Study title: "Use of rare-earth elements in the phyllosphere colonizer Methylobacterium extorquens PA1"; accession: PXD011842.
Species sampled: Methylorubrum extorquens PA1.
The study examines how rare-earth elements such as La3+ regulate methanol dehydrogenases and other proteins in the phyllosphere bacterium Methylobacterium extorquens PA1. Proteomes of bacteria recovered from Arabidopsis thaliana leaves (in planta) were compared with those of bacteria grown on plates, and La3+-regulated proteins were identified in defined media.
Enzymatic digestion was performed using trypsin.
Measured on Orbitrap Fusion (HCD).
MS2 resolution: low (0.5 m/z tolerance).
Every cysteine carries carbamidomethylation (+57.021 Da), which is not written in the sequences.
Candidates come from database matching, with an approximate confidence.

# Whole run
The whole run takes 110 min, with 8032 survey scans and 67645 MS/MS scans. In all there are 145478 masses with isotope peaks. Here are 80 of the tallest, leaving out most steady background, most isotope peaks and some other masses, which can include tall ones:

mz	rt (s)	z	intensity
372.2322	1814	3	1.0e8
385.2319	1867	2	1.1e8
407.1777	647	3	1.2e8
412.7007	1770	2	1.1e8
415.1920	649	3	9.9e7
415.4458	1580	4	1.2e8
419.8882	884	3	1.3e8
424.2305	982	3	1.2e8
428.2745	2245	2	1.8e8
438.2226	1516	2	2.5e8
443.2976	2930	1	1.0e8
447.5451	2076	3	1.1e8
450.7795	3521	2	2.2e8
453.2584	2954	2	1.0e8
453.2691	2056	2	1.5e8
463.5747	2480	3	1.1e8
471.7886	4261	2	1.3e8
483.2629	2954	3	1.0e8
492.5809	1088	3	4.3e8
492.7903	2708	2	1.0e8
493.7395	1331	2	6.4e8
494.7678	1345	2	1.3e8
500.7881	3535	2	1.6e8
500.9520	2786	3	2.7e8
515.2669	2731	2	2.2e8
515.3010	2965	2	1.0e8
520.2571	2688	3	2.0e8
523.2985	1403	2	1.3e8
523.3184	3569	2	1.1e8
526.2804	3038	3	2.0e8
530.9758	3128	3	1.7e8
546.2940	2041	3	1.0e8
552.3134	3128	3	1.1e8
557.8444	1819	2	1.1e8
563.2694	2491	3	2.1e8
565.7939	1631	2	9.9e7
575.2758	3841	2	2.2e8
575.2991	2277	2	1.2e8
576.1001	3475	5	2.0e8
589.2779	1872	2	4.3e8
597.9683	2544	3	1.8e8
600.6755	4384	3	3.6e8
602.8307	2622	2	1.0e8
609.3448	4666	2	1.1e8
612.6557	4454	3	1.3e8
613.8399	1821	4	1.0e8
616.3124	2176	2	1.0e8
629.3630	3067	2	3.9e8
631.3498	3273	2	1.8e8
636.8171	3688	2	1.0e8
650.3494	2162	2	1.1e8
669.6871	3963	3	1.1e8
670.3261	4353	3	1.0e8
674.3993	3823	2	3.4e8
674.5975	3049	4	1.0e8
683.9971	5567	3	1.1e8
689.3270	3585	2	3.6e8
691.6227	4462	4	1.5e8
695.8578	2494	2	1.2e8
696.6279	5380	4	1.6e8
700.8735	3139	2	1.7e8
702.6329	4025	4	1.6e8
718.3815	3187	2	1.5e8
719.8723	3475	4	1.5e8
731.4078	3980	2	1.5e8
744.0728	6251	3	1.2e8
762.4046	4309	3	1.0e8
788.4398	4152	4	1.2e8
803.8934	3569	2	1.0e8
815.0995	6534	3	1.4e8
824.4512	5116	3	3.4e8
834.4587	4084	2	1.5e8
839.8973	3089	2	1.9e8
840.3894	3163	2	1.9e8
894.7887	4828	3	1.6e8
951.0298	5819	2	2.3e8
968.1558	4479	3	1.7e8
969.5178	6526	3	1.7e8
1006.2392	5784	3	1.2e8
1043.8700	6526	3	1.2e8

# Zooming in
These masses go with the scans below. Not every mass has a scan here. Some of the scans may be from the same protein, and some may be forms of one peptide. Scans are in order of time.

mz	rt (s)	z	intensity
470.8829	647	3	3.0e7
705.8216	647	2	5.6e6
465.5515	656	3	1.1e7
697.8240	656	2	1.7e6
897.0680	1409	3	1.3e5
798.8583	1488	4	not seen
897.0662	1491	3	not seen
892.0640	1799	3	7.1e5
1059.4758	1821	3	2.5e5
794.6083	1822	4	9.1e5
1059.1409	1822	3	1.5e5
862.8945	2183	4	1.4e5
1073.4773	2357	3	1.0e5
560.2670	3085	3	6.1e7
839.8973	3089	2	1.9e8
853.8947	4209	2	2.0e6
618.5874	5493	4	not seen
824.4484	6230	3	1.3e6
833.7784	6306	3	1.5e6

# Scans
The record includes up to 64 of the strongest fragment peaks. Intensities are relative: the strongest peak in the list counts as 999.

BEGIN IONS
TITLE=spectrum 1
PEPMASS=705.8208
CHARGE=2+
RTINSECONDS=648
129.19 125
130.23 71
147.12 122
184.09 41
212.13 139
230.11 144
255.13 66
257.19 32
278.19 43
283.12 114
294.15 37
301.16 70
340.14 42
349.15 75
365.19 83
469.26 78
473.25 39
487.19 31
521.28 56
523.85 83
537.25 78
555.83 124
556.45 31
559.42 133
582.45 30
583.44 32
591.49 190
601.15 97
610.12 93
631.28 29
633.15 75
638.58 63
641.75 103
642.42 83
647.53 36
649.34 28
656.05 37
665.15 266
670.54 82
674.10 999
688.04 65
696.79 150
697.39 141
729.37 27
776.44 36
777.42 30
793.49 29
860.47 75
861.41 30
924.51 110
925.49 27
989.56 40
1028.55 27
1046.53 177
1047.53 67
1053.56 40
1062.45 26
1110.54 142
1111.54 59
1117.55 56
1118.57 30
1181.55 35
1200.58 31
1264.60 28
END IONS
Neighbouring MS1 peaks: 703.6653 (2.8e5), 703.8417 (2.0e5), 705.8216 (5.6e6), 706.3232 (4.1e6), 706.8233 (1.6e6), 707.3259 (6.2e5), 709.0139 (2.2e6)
Leading candidate: AGTAGEMQKGDAM(ox)K
Posterior probability: 99%
Matched peaks: y1 147.12 | y2 294.15 | y3 365.19 | y5 537.25 | y6 665.15 | y7 793.49 | y8 924.51 | y9 1053.56 | y10 1110.54 | y10 2+ 555.83 | y11 1181.55 | y11 2+ 591.49 | y12 2+ 641.75 | y13 2+ 670.54 | b3 230.11 | b4 301.16 | b6 487.19 | b11 1046.53 | b11 2+ 523.85 | b12 1117.55 | b12 2+ 559.42 | y7-NH3 776.44 | b3-H2O 212.13 | b4-H2O 283.12 | b5-H2O 340.14 | b6-H2O 469.26 | b8-NH3 729.37 | b11-H2O 1028.55 | b2 or y1-H2O 129.19 | p-H2O 2+ 696.79 | y8 iso1 925.49 | b11 iso1 1047.53 | y10 iso1 1111.54 | b12 iso1 1118.57

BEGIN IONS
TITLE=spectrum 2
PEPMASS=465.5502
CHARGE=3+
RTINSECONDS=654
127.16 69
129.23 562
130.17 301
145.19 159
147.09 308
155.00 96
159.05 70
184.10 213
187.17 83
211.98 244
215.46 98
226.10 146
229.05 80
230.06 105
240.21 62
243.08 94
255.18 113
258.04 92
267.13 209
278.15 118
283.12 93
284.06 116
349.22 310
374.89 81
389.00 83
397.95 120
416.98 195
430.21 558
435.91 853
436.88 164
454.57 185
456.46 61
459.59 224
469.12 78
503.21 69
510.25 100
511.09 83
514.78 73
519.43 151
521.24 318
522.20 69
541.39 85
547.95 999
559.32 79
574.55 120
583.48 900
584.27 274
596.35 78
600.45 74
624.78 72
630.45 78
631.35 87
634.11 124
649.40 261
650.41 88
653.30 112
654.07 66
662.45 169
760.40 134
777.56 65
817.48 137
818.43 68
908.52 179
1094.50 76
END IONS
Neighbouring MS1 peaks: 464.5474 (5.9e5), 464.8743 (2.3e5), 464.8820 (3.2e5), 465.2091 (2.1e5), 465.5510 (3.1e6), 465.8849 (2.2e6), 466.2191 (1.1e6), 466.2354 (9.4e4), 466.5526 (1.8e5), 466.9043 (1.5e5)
Relative to scan 1, the neutral mass is about 16.00 Da lighter. Recurring here: that scan's b3, b12 2+ and y1. Shifted by that mass: that scan's y2 to 278.15, y3 to 349.22, y5 to 521.24, y6 to 649.40, y7 to 777.56.
Leading candidate: AGTAGEMQKGDAMK
Posterior probability: 99%
Matched peaks: y1 147.09 | y2 278.15 | y3 349.22 | y5 521.24 | y6 649.40 | y7 777.56 | y8 908.52 | y9 2+ 519.43 | y10 1094.50 | y10 2+ 547.95 | y11 2+ 583.48 | y12 2+ 634.11 | y13 2+ 662.45 | b3 230.06 | b12 2+ 559.32 | y5-H2O 503.21 | y6-H2O 631.35 | y7-NH3 760.40 | y9-H2O 2+ 510.25 | y13-H2O 2+ 653.30 | b4-H2O 283.12 | b11-H2O 2+ 514.78 | b2 or y1-H2O 129.23 | p-H2O 3+ 459.59 | y5 iso1 522.20 | y6 iso1 650.41

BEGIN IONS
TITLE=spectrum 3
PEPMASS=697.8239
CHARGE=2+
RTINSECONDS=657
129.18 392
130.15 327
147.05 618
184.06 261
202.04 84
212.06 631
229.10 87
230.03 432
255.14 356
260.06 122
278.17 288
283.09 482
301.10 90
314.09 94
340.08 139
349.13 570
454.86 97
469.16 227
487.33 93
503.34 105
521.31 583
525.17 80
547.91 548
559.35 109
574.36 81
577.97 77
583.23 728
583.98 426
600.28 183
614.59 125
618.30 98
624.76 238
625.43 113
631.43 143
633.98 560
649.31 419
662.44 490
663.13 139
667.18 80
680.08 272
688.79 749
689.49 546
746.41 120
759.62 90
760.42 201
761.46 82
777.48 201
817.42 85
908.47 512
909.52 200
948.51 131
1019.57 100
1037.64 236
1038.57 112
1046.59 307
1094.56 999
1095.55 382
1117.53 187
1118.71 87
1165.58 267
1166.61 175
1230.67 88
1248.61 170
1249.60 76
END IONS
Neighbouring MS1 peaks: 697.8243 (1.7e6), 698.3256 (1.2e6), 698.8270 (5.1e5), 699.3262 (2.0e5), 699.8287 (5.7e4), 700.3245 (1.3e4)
The same neutral mass as scan 2, in a different charge state and at about the same time. The peaks in common include that scan's y6, y7, y8, y10, y10 2+, y11 2+, y12 2+ and y13 2+.
Leading candidate: AGTAGEMQKGDAMK
Posterior probability: 99%
Matched peaks: y1 147.05 | y2 278.17 | y3 349.13 | y5 521.31 | y6 649.31 | y7 777.48 | y8 908.47 | y8 2+ 454.86 | y9 1037.64 | y10 1094.56 | y10 2+ 547.91 | y11 1165.58 | y11 2+ 583.23 | y12 2+ 633.98 | y13 2+ 662.44 | b2 129.18 | b3 230.03 | b4 301.10 | b6 487.33 | b7 618.30 | b8 746.41 | b11 1046.59 | b12 1117.53 | b12 2+ 559.35 | b13 1248.61 | y2-H2O 260.06 | y5-H2O 503.34 | y6-H2O 631.43 | y7-NH3 760.42 | y9-H2O 1019.57 | b3-H2O 212.06 | b4-H2O 283.09 | b5-H2O 340.08 | b6-H2O 469.16 | b7-H2O 600.28 | b13-H2O 1230.67 | a3 202.04 | p-H2O 2+ 688.79 | y7-NH3 iso1 761.46 | y8 iso1 909.52 | y9 iso1 1038.57 | y10 iso1 1095.55 | b12 iso1 1118.71 | y11 iso1 1166.61

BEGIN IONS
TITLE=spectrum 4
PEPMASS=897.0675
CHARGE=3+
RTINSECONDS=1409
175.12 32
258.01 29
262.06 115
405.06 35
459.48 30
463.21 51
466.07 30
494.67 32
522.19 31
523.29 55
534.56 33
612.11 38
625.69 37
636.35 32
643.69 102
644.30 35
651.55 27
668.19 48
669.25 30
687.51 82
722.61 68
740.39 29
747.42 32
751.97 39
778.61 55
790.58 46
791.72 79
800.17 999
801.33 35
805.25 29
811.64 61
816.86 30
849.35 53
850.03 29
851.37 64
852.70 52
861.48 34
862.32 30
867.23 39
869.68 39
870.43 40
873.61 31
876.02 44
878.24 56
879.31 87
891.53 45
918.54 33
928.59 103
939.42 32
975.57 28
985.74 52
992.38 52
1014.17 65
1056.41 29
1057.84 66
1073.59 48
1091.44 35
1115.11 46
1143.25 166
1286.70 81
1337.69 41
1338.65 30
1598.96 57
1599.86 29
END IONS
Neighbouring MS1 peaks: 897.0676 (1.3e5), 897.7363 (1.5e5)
Leading candidate: AGEM(ox)GGGSGNTGVPGASPAAEGNKNQDSR
Posterior probability: 99%
Matched peaks: y1 175.12 | y2 262.06 | y6 747.42 | y7 861.48 | y8 918.54 | y12 1286.70 | y12 2+ 643.69 | y13 2+ 687.51 | y16 1598.96 | y16 2+ 800.17 | y19 2+ 928.59 | y20 2+ 985.74 | y21 2+ 1014.17 | y25 2+ 1143.25 | b3 258.01 | b4 405.06 | b12 992.38 | b13 1091.44 | y16 iso1 1599.86

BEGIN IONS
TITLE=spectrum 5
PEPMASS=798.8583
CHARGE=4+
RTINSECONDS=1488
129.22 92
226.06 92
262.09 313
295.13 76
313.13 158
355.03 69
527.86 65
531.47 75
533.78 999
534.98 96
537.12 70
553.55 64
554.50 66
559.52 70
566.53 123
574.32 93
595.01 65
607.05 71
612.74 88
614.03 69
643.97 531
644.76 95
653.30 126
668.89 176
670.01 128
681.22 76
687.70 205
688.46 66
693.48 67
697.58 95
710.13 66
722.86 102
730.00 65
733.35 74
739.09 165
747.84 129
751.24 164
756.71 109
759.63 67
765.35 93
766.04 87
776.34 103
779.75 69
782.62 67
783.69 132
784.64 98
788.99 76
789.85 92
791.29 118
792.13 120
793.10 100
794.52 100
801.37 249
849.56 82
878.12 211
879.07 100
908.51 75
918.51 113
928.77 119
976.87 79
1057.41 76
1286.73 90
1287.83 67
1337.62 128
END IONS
Leading candidate: GDAM(ox)KAGEMGGGSGNTGVPGASPAAEGNKNQDSR via the M+1 peak
Posterior probability: 40%
Not ruled out: GDAMKAGEM(ox)GGGSGNTGVPGASPAAEGNKNQDSR via the M+1 peak 30%; GDSMKAGEMGGGSGNTGVPGASPAAEGNKNQDSR via the M+1 peak 20%
Matched peaks under the best match: y2 262.09 | y8 918.51 | y12 1286.73 | y12 2+ 643.97 | y13 2+ 687.70 | y14 2+ 722.86 | y17 2+ 849.56 | y18 2+ 878.12 | y19 2+ 928.77 | y22 2+ 1057.41 | b8 776.34 | b15 2+ 668.89 | b17 2+ 747.84 | b3-H2O 226.06 | b17-H2O 2+ 739.09 | p-H2O 4+ 794.52 | y12 iso1 1287.83

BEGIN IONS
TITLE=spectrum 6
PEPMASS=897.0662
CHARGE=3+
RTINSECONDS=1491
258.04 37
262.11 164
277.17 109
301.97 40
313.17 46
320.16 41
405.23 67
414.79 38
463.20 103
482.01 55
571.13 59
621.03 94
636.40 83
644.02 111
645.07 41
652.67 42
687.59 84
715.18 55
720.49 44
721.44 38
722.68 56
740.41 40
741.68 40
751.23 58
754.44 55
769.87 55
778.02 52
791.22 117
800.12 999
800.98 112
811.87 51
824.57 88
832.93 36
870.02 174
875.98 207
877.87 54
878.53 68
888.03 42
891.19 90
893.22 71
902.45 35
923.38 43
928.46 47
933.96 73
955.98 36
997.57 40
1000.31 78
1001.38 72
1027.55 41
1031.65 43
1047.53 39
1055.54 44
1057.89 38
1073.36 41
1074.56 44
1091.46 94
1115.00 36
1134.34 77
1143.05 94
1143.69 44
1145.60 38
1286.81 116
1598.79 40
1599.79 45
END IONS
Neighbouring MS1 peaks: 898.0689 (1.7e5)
The same precursor as scan 4. The peaks in common include scan 4's y2, y12, y12 2+, y13 2+, y16, y16 2+, y19 2+ and y25 2+.
Leading candidate: AGEM(ox)GGGSGNTGVPGASPAAEGNKNQDSR
Posterior probability: 99%
Matched peaks: y2 262.11 | y9 1047.53 | y12 1286.81 | y12 2+ 644.02 | y13 2+ 687.59 | y16 1598.79 | y16 2+ 800.12 | y19 2+ 928.46 | y22 2+ 1057.89 | y25 2+ 1143.05 | b3 258.04 | b4 405.23 | b9 720.49 | b13 1091.46 | b13-NH3 1074.56 | y16-H2O 2+ or y16-NH3 2+ 791.22 | p-H2O 3+ 891.19 | y16 iso1 1599.79

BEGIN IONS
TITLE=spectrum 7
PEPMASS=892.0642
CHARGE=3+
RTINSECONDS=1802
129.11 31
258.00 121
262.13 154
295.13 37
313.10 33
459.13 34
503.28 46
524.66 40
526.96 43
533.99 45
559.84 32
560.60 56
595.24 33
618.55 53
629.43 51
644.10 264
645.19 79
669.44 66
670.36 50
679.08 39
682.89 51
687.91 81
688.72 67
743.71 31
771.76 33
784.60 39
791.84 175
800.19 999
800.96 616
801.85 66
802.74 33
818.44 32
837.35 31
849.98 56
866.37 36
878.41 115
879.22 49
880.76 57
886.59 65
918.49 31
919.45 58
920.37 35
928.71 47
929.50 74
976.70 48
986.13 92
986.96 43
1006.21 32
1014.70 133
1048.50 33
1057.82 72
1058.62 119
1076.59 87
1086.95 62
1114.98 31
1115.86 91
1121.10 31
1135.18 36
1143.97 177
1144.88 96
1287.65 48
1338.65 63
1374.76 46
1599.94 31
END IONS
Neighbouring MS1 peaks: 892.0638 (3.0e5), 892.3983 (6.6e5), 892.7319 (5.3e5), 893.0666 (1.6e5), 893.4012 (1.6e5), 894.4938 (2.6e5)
Leading candidate: AGEMGGGSGNTGVPGASPAAEGNKN(deam)QDSR
Posterior probability: 40%
Not ruled out: AGEMGGGSGNTGVPGASPAAEGN(deam)KNQDSR 40%; AGEMGGGSGNTGVPGASPAAEGNKNQ(deam)DSR 15%
Positional isomers that this scan does not fully resolve.
Matched peaks under the best match: y2 262.13 | y9 1048.50 | y12 1287.65 | y12 2+ 644.10 | y13 1374.76 | y13 2+ 687.91 | y16 2+ 800.19 | y17 2+ 849.98 | y20 2+ 986.13 | y21 2+ 1014.70 | y24 2+ 1114.98 | y25 2+ 1143.97 | b2 129.11 | b3 258.00 | b6 503.28 | b10 818.44 | b25-H2O 2+ 1076.59 | y16-NH3 2+ or y16-H2O 2+ 791.84 | y18 2+ or b21 2+ 878.41

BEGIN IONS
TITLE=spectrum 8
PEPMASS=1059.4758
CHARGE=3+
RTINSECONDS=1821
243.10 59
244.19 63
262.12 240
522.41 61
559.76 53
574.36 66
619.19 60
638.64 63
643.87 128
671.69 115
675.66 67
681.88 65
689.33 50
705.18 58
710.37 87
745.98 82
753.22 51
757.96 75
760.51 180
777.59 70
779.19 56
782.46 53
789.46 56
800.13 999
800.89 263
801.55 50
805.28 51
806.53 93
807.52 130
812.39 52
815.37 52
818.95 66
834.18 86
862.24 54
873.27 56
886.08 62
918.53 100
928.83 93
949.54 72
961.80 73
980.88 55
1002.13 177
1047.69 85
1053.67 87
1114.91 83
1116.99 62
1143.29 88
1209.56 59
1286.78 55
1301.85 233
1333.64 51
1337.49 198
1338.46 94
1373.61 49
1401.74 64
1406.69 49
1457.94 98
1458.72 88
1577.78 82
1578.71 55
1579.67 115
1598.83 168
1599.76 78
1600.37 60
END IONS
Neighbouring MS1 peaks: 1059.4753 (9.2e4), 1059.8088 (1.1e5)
Leading candidate: GDAMKAGEMGGGSGNTGVPGASPAAEGNKNQDSR via the M+1 peak
Posterior probability: 60%
Not ruled out: GDAMKAGEMGGGSGN(deam)TGVPGASPAAEGNKNQDSR 20%
The 1 Da shift has two readings: isotope or deamidation.
Matched peaks under the best match: y2 262.12 | y8 918.53 | y9 1047.69 | y10 2+ 559.76 | y12 1286.78 | y12 2+ 643.87 | y13 1373.61 | y16 1598.83 | y16 2+ 800.13 | y19 2+ 928.83 | y24 2+ 1114.91 | y25 2+ 1143.29 | y26 3+ 806.53 | y28 2+ 1301.85 | y29 2+ 1337.49 | y32 3+ 1002.13 | b6 574.36 | b8 760.51 | b18 1577.78 | b18 2+ 789.46 | b32 2+ or y31-H2O 2+ 1457.94 | b18 iso1 1578.71 | y16 iso1 1599.76

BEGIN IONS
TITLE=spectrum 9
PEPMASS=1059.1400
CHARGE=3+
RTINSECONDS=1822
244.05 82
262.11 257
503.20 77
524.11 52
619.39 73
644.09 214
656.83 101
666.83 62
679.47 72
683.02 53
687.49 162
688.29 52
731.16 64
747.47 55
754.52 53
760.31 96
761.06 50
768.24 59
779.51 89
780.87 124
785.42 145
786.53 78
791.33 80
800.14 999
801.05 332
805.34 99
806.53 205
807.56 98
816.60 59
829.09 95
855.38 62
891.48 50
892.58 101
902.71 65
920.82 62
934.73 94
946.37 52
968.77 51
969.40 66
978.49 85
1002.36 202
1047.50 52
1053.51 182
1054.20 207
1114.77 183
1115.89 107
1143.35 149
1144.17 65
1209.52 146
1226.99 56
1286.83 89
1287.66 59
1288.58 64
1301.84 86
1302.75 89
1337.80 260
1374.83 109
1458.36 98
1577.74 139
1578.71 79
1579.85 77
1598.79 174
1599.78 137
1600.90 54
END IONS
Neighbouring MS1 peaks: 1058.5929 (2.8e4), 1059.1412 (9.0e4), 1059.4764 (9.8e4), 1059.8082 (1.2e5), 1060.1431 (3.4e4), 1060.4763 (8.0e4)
Relative to scan 4, this peptide measures about 486.22 Da heavier. Recurring here: scan 4's y2, y6, y12, y12 2+, y13 2+, y16, y16 2+ and y25 2+. Moved by the same mass: that scan's b4 to 891.48 (b9 here), b13 to 1577.74 (b18 here).
Leading candidate: GDAMKAGEMGGGSGNTGVPGASPAAEGNKNQDSR
Posterior probability: 90%
Matched peaks: y2 262.11 | y5 619.39 | y6 747.47 | y9 1047.50 | y12 1286.83 | y12 2+ 644.09 | y13 2+ 687.49 | y16 1598.79 | y16 2+ 800.14 | y24 2+ 1114.77 | y25 2+ 1143.35 | y28 2+ 1301.84 | y30 3+ 934.73 | y31 3+ 978.49 | b3 244.05 | b5 503.20 | b8 760.31 | b9 891.48 | b18 1577.74 | b19-H2O 2+ 829.09 | p-H2O 3+ 1053.51 | y12 iso1 1287.66 | b18 iso1 1578.71 | y16 iso1 1599.78

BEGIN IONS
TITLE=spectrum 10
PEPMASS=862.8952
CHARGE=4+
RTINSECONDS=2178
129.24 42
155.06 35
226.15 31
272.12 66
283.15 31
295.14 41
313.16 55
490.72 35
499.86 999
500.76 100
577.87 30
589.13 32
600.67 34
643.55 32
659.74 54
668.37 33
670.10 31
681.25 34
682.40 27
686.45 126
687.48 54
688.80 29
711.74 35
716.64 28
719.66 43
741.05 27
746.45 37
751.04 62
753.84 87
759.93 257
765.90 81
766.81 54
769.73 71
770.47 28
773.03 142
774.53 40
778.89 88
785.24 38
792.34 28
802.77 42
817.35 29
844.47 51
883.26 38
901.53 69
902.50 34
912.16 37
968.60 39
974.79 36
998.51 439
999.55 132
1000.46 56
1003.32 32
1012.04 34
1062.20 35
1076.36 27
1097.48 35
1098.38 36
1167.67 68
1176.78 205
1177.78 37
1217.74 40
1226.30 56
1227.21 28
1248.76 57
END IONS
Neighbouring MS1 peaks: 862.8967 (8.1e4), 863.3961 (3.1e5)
Leading candidate: AGTAGEMQKGDAMKAGEMGGGSGNTGVPGASPAAEGNK
Posterior probability: 90%
Matched peaks: y7 686.45 | y9 844.47 | y10 901.53 | y11 998.51 | y11 2+ 499.86 | y13 2+ 577.87 | b8 746.45 | b21 2+ 968.60 | b22 2+ 1012.04 | b25 3+ 765.90 | b26 2+ 1176.78 | b27 2+ 1226.30 | y7-H2O 668.37 | b4-H2O 283.15 | b25-H2O 3+ 759.93 | b26-H2O 3+ 778.89 | y7 iso1 687.48 | y11 iso1 999.55

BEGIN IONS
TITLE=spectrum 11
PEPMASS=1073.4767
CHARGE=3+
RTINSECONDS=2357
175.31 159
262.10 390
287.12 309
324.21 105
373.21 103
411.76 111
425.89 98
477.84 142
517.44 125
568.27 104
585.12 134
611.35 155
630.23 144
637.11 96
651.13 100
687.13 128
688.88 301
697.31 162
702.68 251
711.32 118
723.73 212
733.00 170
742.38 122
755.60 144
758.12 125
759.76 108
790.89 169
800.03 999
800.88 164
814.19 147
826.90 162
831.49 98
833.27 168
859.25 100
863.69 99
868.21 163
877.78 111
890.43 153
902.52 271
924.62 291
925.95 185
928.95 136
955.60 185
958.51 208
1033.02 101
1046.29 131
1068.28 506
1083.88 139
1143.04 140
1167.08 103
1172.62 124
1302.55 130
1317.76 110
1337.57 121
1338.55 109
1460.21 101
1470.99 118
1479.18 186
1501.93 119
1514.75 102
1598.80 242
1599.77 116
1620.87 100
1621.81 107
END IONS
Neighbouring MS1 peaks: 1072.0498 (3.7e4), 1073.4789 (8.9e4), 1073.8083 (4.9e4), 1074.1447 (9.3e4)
Leading candidate: no peptide assigned

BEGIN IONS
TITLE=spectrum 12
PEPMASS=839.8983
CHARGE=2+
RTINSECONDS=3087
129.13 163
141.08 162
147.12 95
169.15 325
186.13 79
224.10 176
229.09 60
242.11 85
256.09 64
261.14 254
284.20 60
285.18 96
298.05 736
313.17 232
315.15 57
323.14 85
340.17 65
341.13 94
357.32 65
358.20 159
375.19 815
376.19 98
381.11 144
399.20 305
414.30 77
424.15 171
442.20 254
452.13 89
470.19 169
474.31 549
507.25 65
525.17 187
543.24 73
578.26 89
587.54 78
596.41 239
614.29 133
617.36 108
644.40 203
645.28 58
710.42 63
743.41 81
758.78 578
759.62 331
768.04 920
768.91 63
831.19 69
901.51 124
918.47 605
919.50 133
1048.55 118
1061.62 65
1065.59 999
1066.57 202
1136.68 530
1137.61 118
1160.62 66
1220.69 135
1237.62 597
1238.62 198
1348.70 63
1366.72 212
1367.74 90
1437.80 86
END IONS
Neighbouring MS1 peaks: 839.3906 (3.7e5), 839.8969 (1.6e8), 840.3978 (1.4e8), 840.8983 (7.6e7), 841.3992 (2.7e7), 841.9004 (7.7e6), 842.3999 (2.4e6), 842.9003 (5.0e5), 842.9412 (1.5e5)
Leading candidate: GSPAETAFCNGLVNNK
Posterior probability: 99%
Matched peaks: y1 147.12 | y2 261.14 | y3 375.19 | y4 474.31 | y5 587.54 | y6 644.40 | y8 918.47 | y9 1065.59 | y10 1136.68 | y11 1237.62 | y12 1366.72 | y13 1437.80 | y14 2+ 768.04 | b3 242.11 | b4 313.17 | b5 442.20 | b6 543.24 | b7 614.29 | y1-H2O 129.13 | y3-H2O 357.32 | y3-NH3 358.20 | y8-NH3 901.51 | y9-NH3 1048.55 | y11-NH3 1220.69 | y12-H2O 1348.70 | y13-H2O 2+ 710.42 | b3-H2O 224.10 | b5-H2O 424.15 | b6-H2O 525.17 | b7-H2O 596.41 | b8-H2O 743.41 | a4 285.18 | a5 414.30 | y3 iso1 376.19 | y6 iso1 645.28 | y8 iso1 919.50 | y9 iso1 1066.57 | y10 iso1 1137.61 | y11 iso1 1238.62 | y12 iso1 1367.74

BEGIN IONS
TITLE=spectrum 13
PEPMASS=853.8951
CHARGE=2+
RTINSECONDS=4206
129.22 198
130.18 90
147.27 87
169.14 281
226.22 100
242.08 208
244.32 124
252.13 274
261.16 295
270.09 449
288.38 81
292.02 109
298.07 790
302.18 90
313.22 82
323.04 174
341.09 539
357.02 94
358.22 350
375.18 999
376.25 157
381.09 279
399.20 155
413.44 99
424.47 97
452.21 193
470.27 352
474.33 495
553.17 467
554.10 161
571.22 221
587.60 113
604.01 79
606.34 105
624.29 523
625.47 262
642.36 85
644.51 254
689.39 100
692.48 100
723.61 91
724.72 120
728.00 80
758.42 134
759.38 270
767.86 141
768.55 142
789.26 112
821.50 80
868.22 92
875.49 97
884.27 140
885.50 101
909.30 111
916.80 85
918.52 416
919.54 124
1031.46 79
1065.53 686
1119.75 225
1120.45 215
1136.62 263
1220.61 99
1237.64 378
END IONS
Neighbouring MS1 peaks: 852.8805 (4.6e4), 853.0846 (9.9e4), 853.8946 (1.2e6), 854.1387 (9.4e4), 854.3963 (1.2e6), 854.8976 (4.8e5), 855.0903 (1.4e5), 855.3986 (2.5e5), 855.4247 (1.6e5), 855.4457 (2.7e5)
Against scan 12, this peptide measures about 27.99 Da heavier. Shared peaks include that scan's y3, y4, y6, y8, y9, y10, y11 and y14 2+. Shifted by that mass: scan 12's b3 to 270.09, b4 to 341.09, b5 to 470.27, b6 to 571.22, b7 to 642.36.
Leading candidate: (fo)-GSPAETAFCNGLVNNK
Posterior probability: 90%
Matched peaks: y1 147.27 | y2 261.16 | y3 375.18 | y4 474.33 | y6 644.51 | y7 758.42 | y8 918.52 | y9 1065.53 | y10 1136.62 | y11 1237.64 | y14 2+ 767.86 | b3 270.09 | b4 341.09 | b5 470.27 | b6 571.22 | b7 642.36 | b8 789.26 | b11 1120.45 | y3-NH3 358.22 | y11-NH3 1220.61 | b3-H2O 252.13 | b5-H2O 452.21 | b6-H2O 553.17 | b7-H2O 624.29 | a3 242.08 | a4 313.22 | y3 iso1 376.25 | b6-H2O iso1 554.10 | b7-H2O iso1 625.47 | y8 iso1 919.54

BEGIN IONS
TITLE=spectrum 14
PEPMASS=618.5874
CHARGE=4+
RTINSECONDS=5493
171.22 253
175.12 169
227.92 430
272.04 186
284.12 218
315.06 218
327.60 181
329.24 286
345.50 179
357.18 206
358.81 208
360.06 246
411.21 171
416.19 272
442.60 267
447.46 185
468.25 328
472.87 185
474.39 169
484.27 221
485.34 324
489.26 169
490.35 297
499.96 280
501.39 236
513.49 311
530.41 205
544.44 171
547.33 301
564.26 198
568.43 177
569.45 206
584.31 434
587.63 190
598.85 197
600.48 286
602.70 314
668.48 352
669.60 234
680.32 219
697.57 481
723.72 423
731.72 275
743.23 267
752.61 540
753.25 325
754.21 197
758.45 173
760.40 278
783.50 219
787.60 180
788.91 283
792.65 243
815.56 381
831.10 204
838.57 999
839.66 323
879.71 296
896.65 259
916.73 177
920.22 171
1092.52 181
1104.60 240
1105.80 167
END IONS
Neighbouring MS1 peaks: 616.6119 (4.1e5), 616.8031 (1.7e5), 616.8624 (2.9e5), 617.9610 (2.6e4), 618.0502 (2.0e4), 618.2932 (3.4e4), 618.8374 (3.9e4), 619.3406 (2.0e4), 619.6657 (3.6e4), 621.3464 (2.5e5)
Leading candidate: VQVGEALVGDGNEVAHIDLIIGPR
Posterior probability: 99%
Matched peaks: y1 175.12 | y2 272.04 | y3 329.24 | y6 668.48 | y7 783.50 | y8 896.65 | y10 1104.60 | y11 2+ 602.70 | y13 2+ 723.72 | y14 2+ 752.61 | y16 2+ 838.57 | b6 584.31 | b7 697.57 | b7-NH3 680.32 | b5 or b11 2+ 513.49

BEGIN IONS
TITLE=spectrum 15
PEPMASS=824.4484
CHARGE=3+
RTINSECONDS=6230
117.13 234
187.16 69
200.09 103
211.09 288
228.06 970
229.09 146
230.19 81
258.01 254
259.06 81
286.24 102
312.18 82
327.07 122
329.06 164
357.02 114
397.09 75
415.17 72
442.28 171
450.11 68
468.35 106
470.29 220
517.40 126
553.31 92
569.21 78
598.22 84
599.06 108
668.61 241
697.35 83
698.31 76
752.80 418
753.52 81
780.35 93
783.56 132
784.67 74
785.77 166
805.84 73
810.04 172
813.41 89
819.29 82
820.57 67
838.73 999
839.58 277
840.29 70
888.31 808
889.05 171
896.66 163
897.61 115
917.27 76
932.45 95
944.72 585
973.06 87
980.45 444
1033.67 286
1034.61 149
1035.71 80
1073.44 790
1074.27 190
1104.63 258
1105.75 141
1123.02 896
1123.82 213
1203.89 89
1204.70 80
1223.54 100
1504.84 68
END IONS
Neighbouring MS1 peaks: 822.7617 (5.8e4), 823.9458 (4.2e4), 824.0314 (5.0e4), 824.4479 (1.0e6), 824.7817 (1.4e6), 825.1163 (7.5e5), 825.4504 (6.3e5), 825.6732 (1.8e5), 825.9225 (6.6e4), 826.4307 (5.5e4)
Same neutral mass as scan 14, at another charge, but 12 min later. Shared peaks include scan 14's b7, y3, y6, y7, y8, y10, y14 2+ and y16 2+.
Leading candidate: VQVGEALVGDGNEVAHIDLIIGPR
Posterior probability: 99%
Matched peaks: y3 329.06 | y4 442.28 | y6 668.61 | y7 783.56 | y8 896.66 | y9 1033.67 | y9 2+ 517.40 | y10 1104.63 | y11 1203.89 | y14 2+ 752.80 | y15 2+ 810.04 | y16 2+ 838.73 | y17 2+ 888.31 | y18 2+ 944.72 | y19 2+ 980.45 | y21 2+ 1073.44 | y22 2+ 1123.02 | b2 228.06 | b3 327.07 | b7 697.35 | y3-NH3 312.18 | b2-NH3 211.09 | a2 200.09 | y7 iso1 784.67 | y8 iso1 897.61 | y9 iso1 1034.61 | y10 iso1 1105.75 | y11 iso1 1204.70

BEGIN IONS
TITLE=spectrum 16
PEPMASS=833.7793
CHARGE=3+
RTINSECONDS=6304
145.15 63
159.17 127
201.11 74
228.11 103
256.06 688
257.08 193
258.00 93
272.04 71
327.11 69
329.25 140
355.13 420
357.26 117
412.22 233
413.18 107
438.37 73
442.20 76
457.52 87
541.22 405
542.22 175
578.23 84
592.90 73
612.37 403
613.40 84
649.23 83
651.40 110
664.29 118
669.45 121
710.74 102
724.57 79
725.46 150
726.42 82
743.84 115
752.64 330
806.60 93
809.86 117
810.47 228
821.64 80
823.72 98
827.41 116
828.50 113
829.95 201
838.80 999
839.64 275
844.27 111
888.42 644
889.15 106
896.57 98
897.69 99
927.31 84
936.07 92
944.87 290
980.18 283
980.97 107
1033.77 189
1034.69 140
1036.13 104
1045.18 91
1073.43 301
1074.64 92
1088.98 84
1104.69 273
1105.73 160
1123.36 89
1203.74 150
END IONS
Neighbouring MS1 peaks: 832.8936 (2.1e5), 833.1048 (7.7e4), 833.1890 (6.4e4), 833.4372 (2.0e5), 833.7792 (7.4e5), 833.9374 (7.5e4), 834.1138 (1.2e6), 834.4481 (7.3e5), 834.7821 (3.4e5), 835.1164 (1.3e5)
Compared with scan 15, the neutral mass is about 27.99 Da heavier. Recurring here: that scan's y11, y14 2+, y15 2+, y16 2+, y17 2+, y18 2+, y19 2+ and y21 2+. Shifted by that mass: scan 15's b2 to 256.06, b3 to 355.13, b7 to 725.46.
Leading candidate: (fo)-VQVGEALVGDGNEVAHIDLIIGPR
Posterior probability: 90%
Matched peaks: y2 272.04 | y3 329.25 | y4 442.20 | y8 896.57 | y9 1033.77 | y10 1104.69 | y11 1203.74 | y14 2+ 752.64 | y15 2+ 809.86 | y16 2+ 838.80 | y17 2+ 888.42 | y18 2+ 944.87 | y19 2+ 980.18 | y21 2+ 1073.43 | b2 256.06 | b3 355.13 | b4 412.22 | b5 541.22 | b6 612.37 | b7 725.46 | y6-NH3 651.40 | a2 228.11 | a3 327.11 | b5 iso1 542.22 | b6 iso1 613.40 | b7 iso1 726.42 | y9 iso1 1034.69 | y10 iso1 1105.73

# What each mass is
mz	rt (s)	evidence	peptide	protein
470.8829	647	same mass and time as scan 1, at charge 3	AGTAGEMQKGDAM(ox)K	Lipoprotein (A0AAX3WDE1)
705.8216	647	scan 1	AGTAGEMQKGDAM(ox)K	Lipoprotein (A0AAX3WDE1)
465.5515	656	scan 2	AGTAGEMQKGDAMK	Lipoprotein (A0AAX3WDE1)
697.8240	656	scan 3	AGTAGEMQKGDAMK	Lipoprotein (A0AAX3WDE1)
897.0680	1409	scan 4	AGEM(ox)GGGSGNTGVPGASPAAEGNKNQDSR	Lipoprotein (A0AAX3WDE1)
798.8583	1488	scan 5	GDAM(ox)KAGEMGGGSGNTGVPGASPAAEGNKNQDSR via the M+1 peak (only a guess)	Lipoprotein (A0AAX3WDE1), if the peptide is right
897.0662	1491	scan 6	AGEM(ox)GGGSGNTGVPGASPAAEGNKNQDSR	Lipoprotein (A0AAX3WDE1)
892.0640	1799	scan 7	AGEMGGGSGNTGVPGASPAAEGNKN(deam)QDSR (site uncertain)	Lipoprotein (A0AAX3WDE1)
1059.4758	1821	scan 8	GDAMKAGEMGGGSGNTGVPGASPAAEGNKNQDSR via the M+1 peak (uncertain)	Lipoprotein (A0AAX3WDE1), if the peptide is right
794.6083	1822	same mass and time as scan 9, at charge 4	GDAMKAGEMGGGSGNTGVPGASPAAEGNKNQDSR	Lipoprotein (A0AAX3WDE1)
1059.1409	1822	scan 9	GDAMKAGEMGGGSGNTGVPGASPAAEGNKNQDSR	Lipoprotein (A0AAX3WDE1)
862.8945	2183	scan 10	AGTAGEMQKGDAMKAGEMGGGSGNTGVPGASPAAEGNK	Lipoprotein (A0AAX3WDE1)
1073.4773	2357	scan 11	unlabelled	-
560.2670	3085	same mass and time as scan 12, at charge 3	GSPAETAFCNGLVNNK	5,6,7,8-tetrahydromethanopterin hydro-lyase (B7KXE2)
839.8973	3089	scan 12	GSPAETAFCNGLVNNK	5,6,7,8-tetrahydromethanopterin hydro-lyase (B7KXE2)
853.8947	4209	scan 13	(fo)-GSPAETAFCNGLVNNK	5,6,7,8-tetrahydromethanopterin hydro-lyase (B7KXE2)
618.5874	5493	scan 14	VQVGEALVGDGNEVAHIDLIIGPR	5,6,7,8-tetrahydromethanopterin hydro-lyase (B7KXE2)
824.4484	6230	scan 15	VQVGEALVGDGNEVAHIDLIIGPR	5,6,7,8-tetrahydromethanopterin hydro-lyase (B7KXE2)
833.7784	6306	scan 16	(fo)-VQVGEALVGDGNEVAHIDLIIGPR	5,6,7,8-tetrahydromethanopterin hydro-lyase (B7KXE2)

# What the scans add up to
- Scans 1, 2, 3, 4, 6, 7, 9 and 10: 4 peptides of Lipoprotein (KEC54_19145, A0AAX3WDE1, Methylorubrum extorquens). These scans cover residues 43-85 of its 92 residues. Scans 5 and 8 may belong here too.
- Scans 12, 13, 14, 15 and 16: 2 peptides of 5,6,7,8-tetrahydromethanopterin hydro-lyase (Mchl_2169, B7KXE2, Methylorubrum extorquens). These scans cover residues 7-46 of its 170 residues.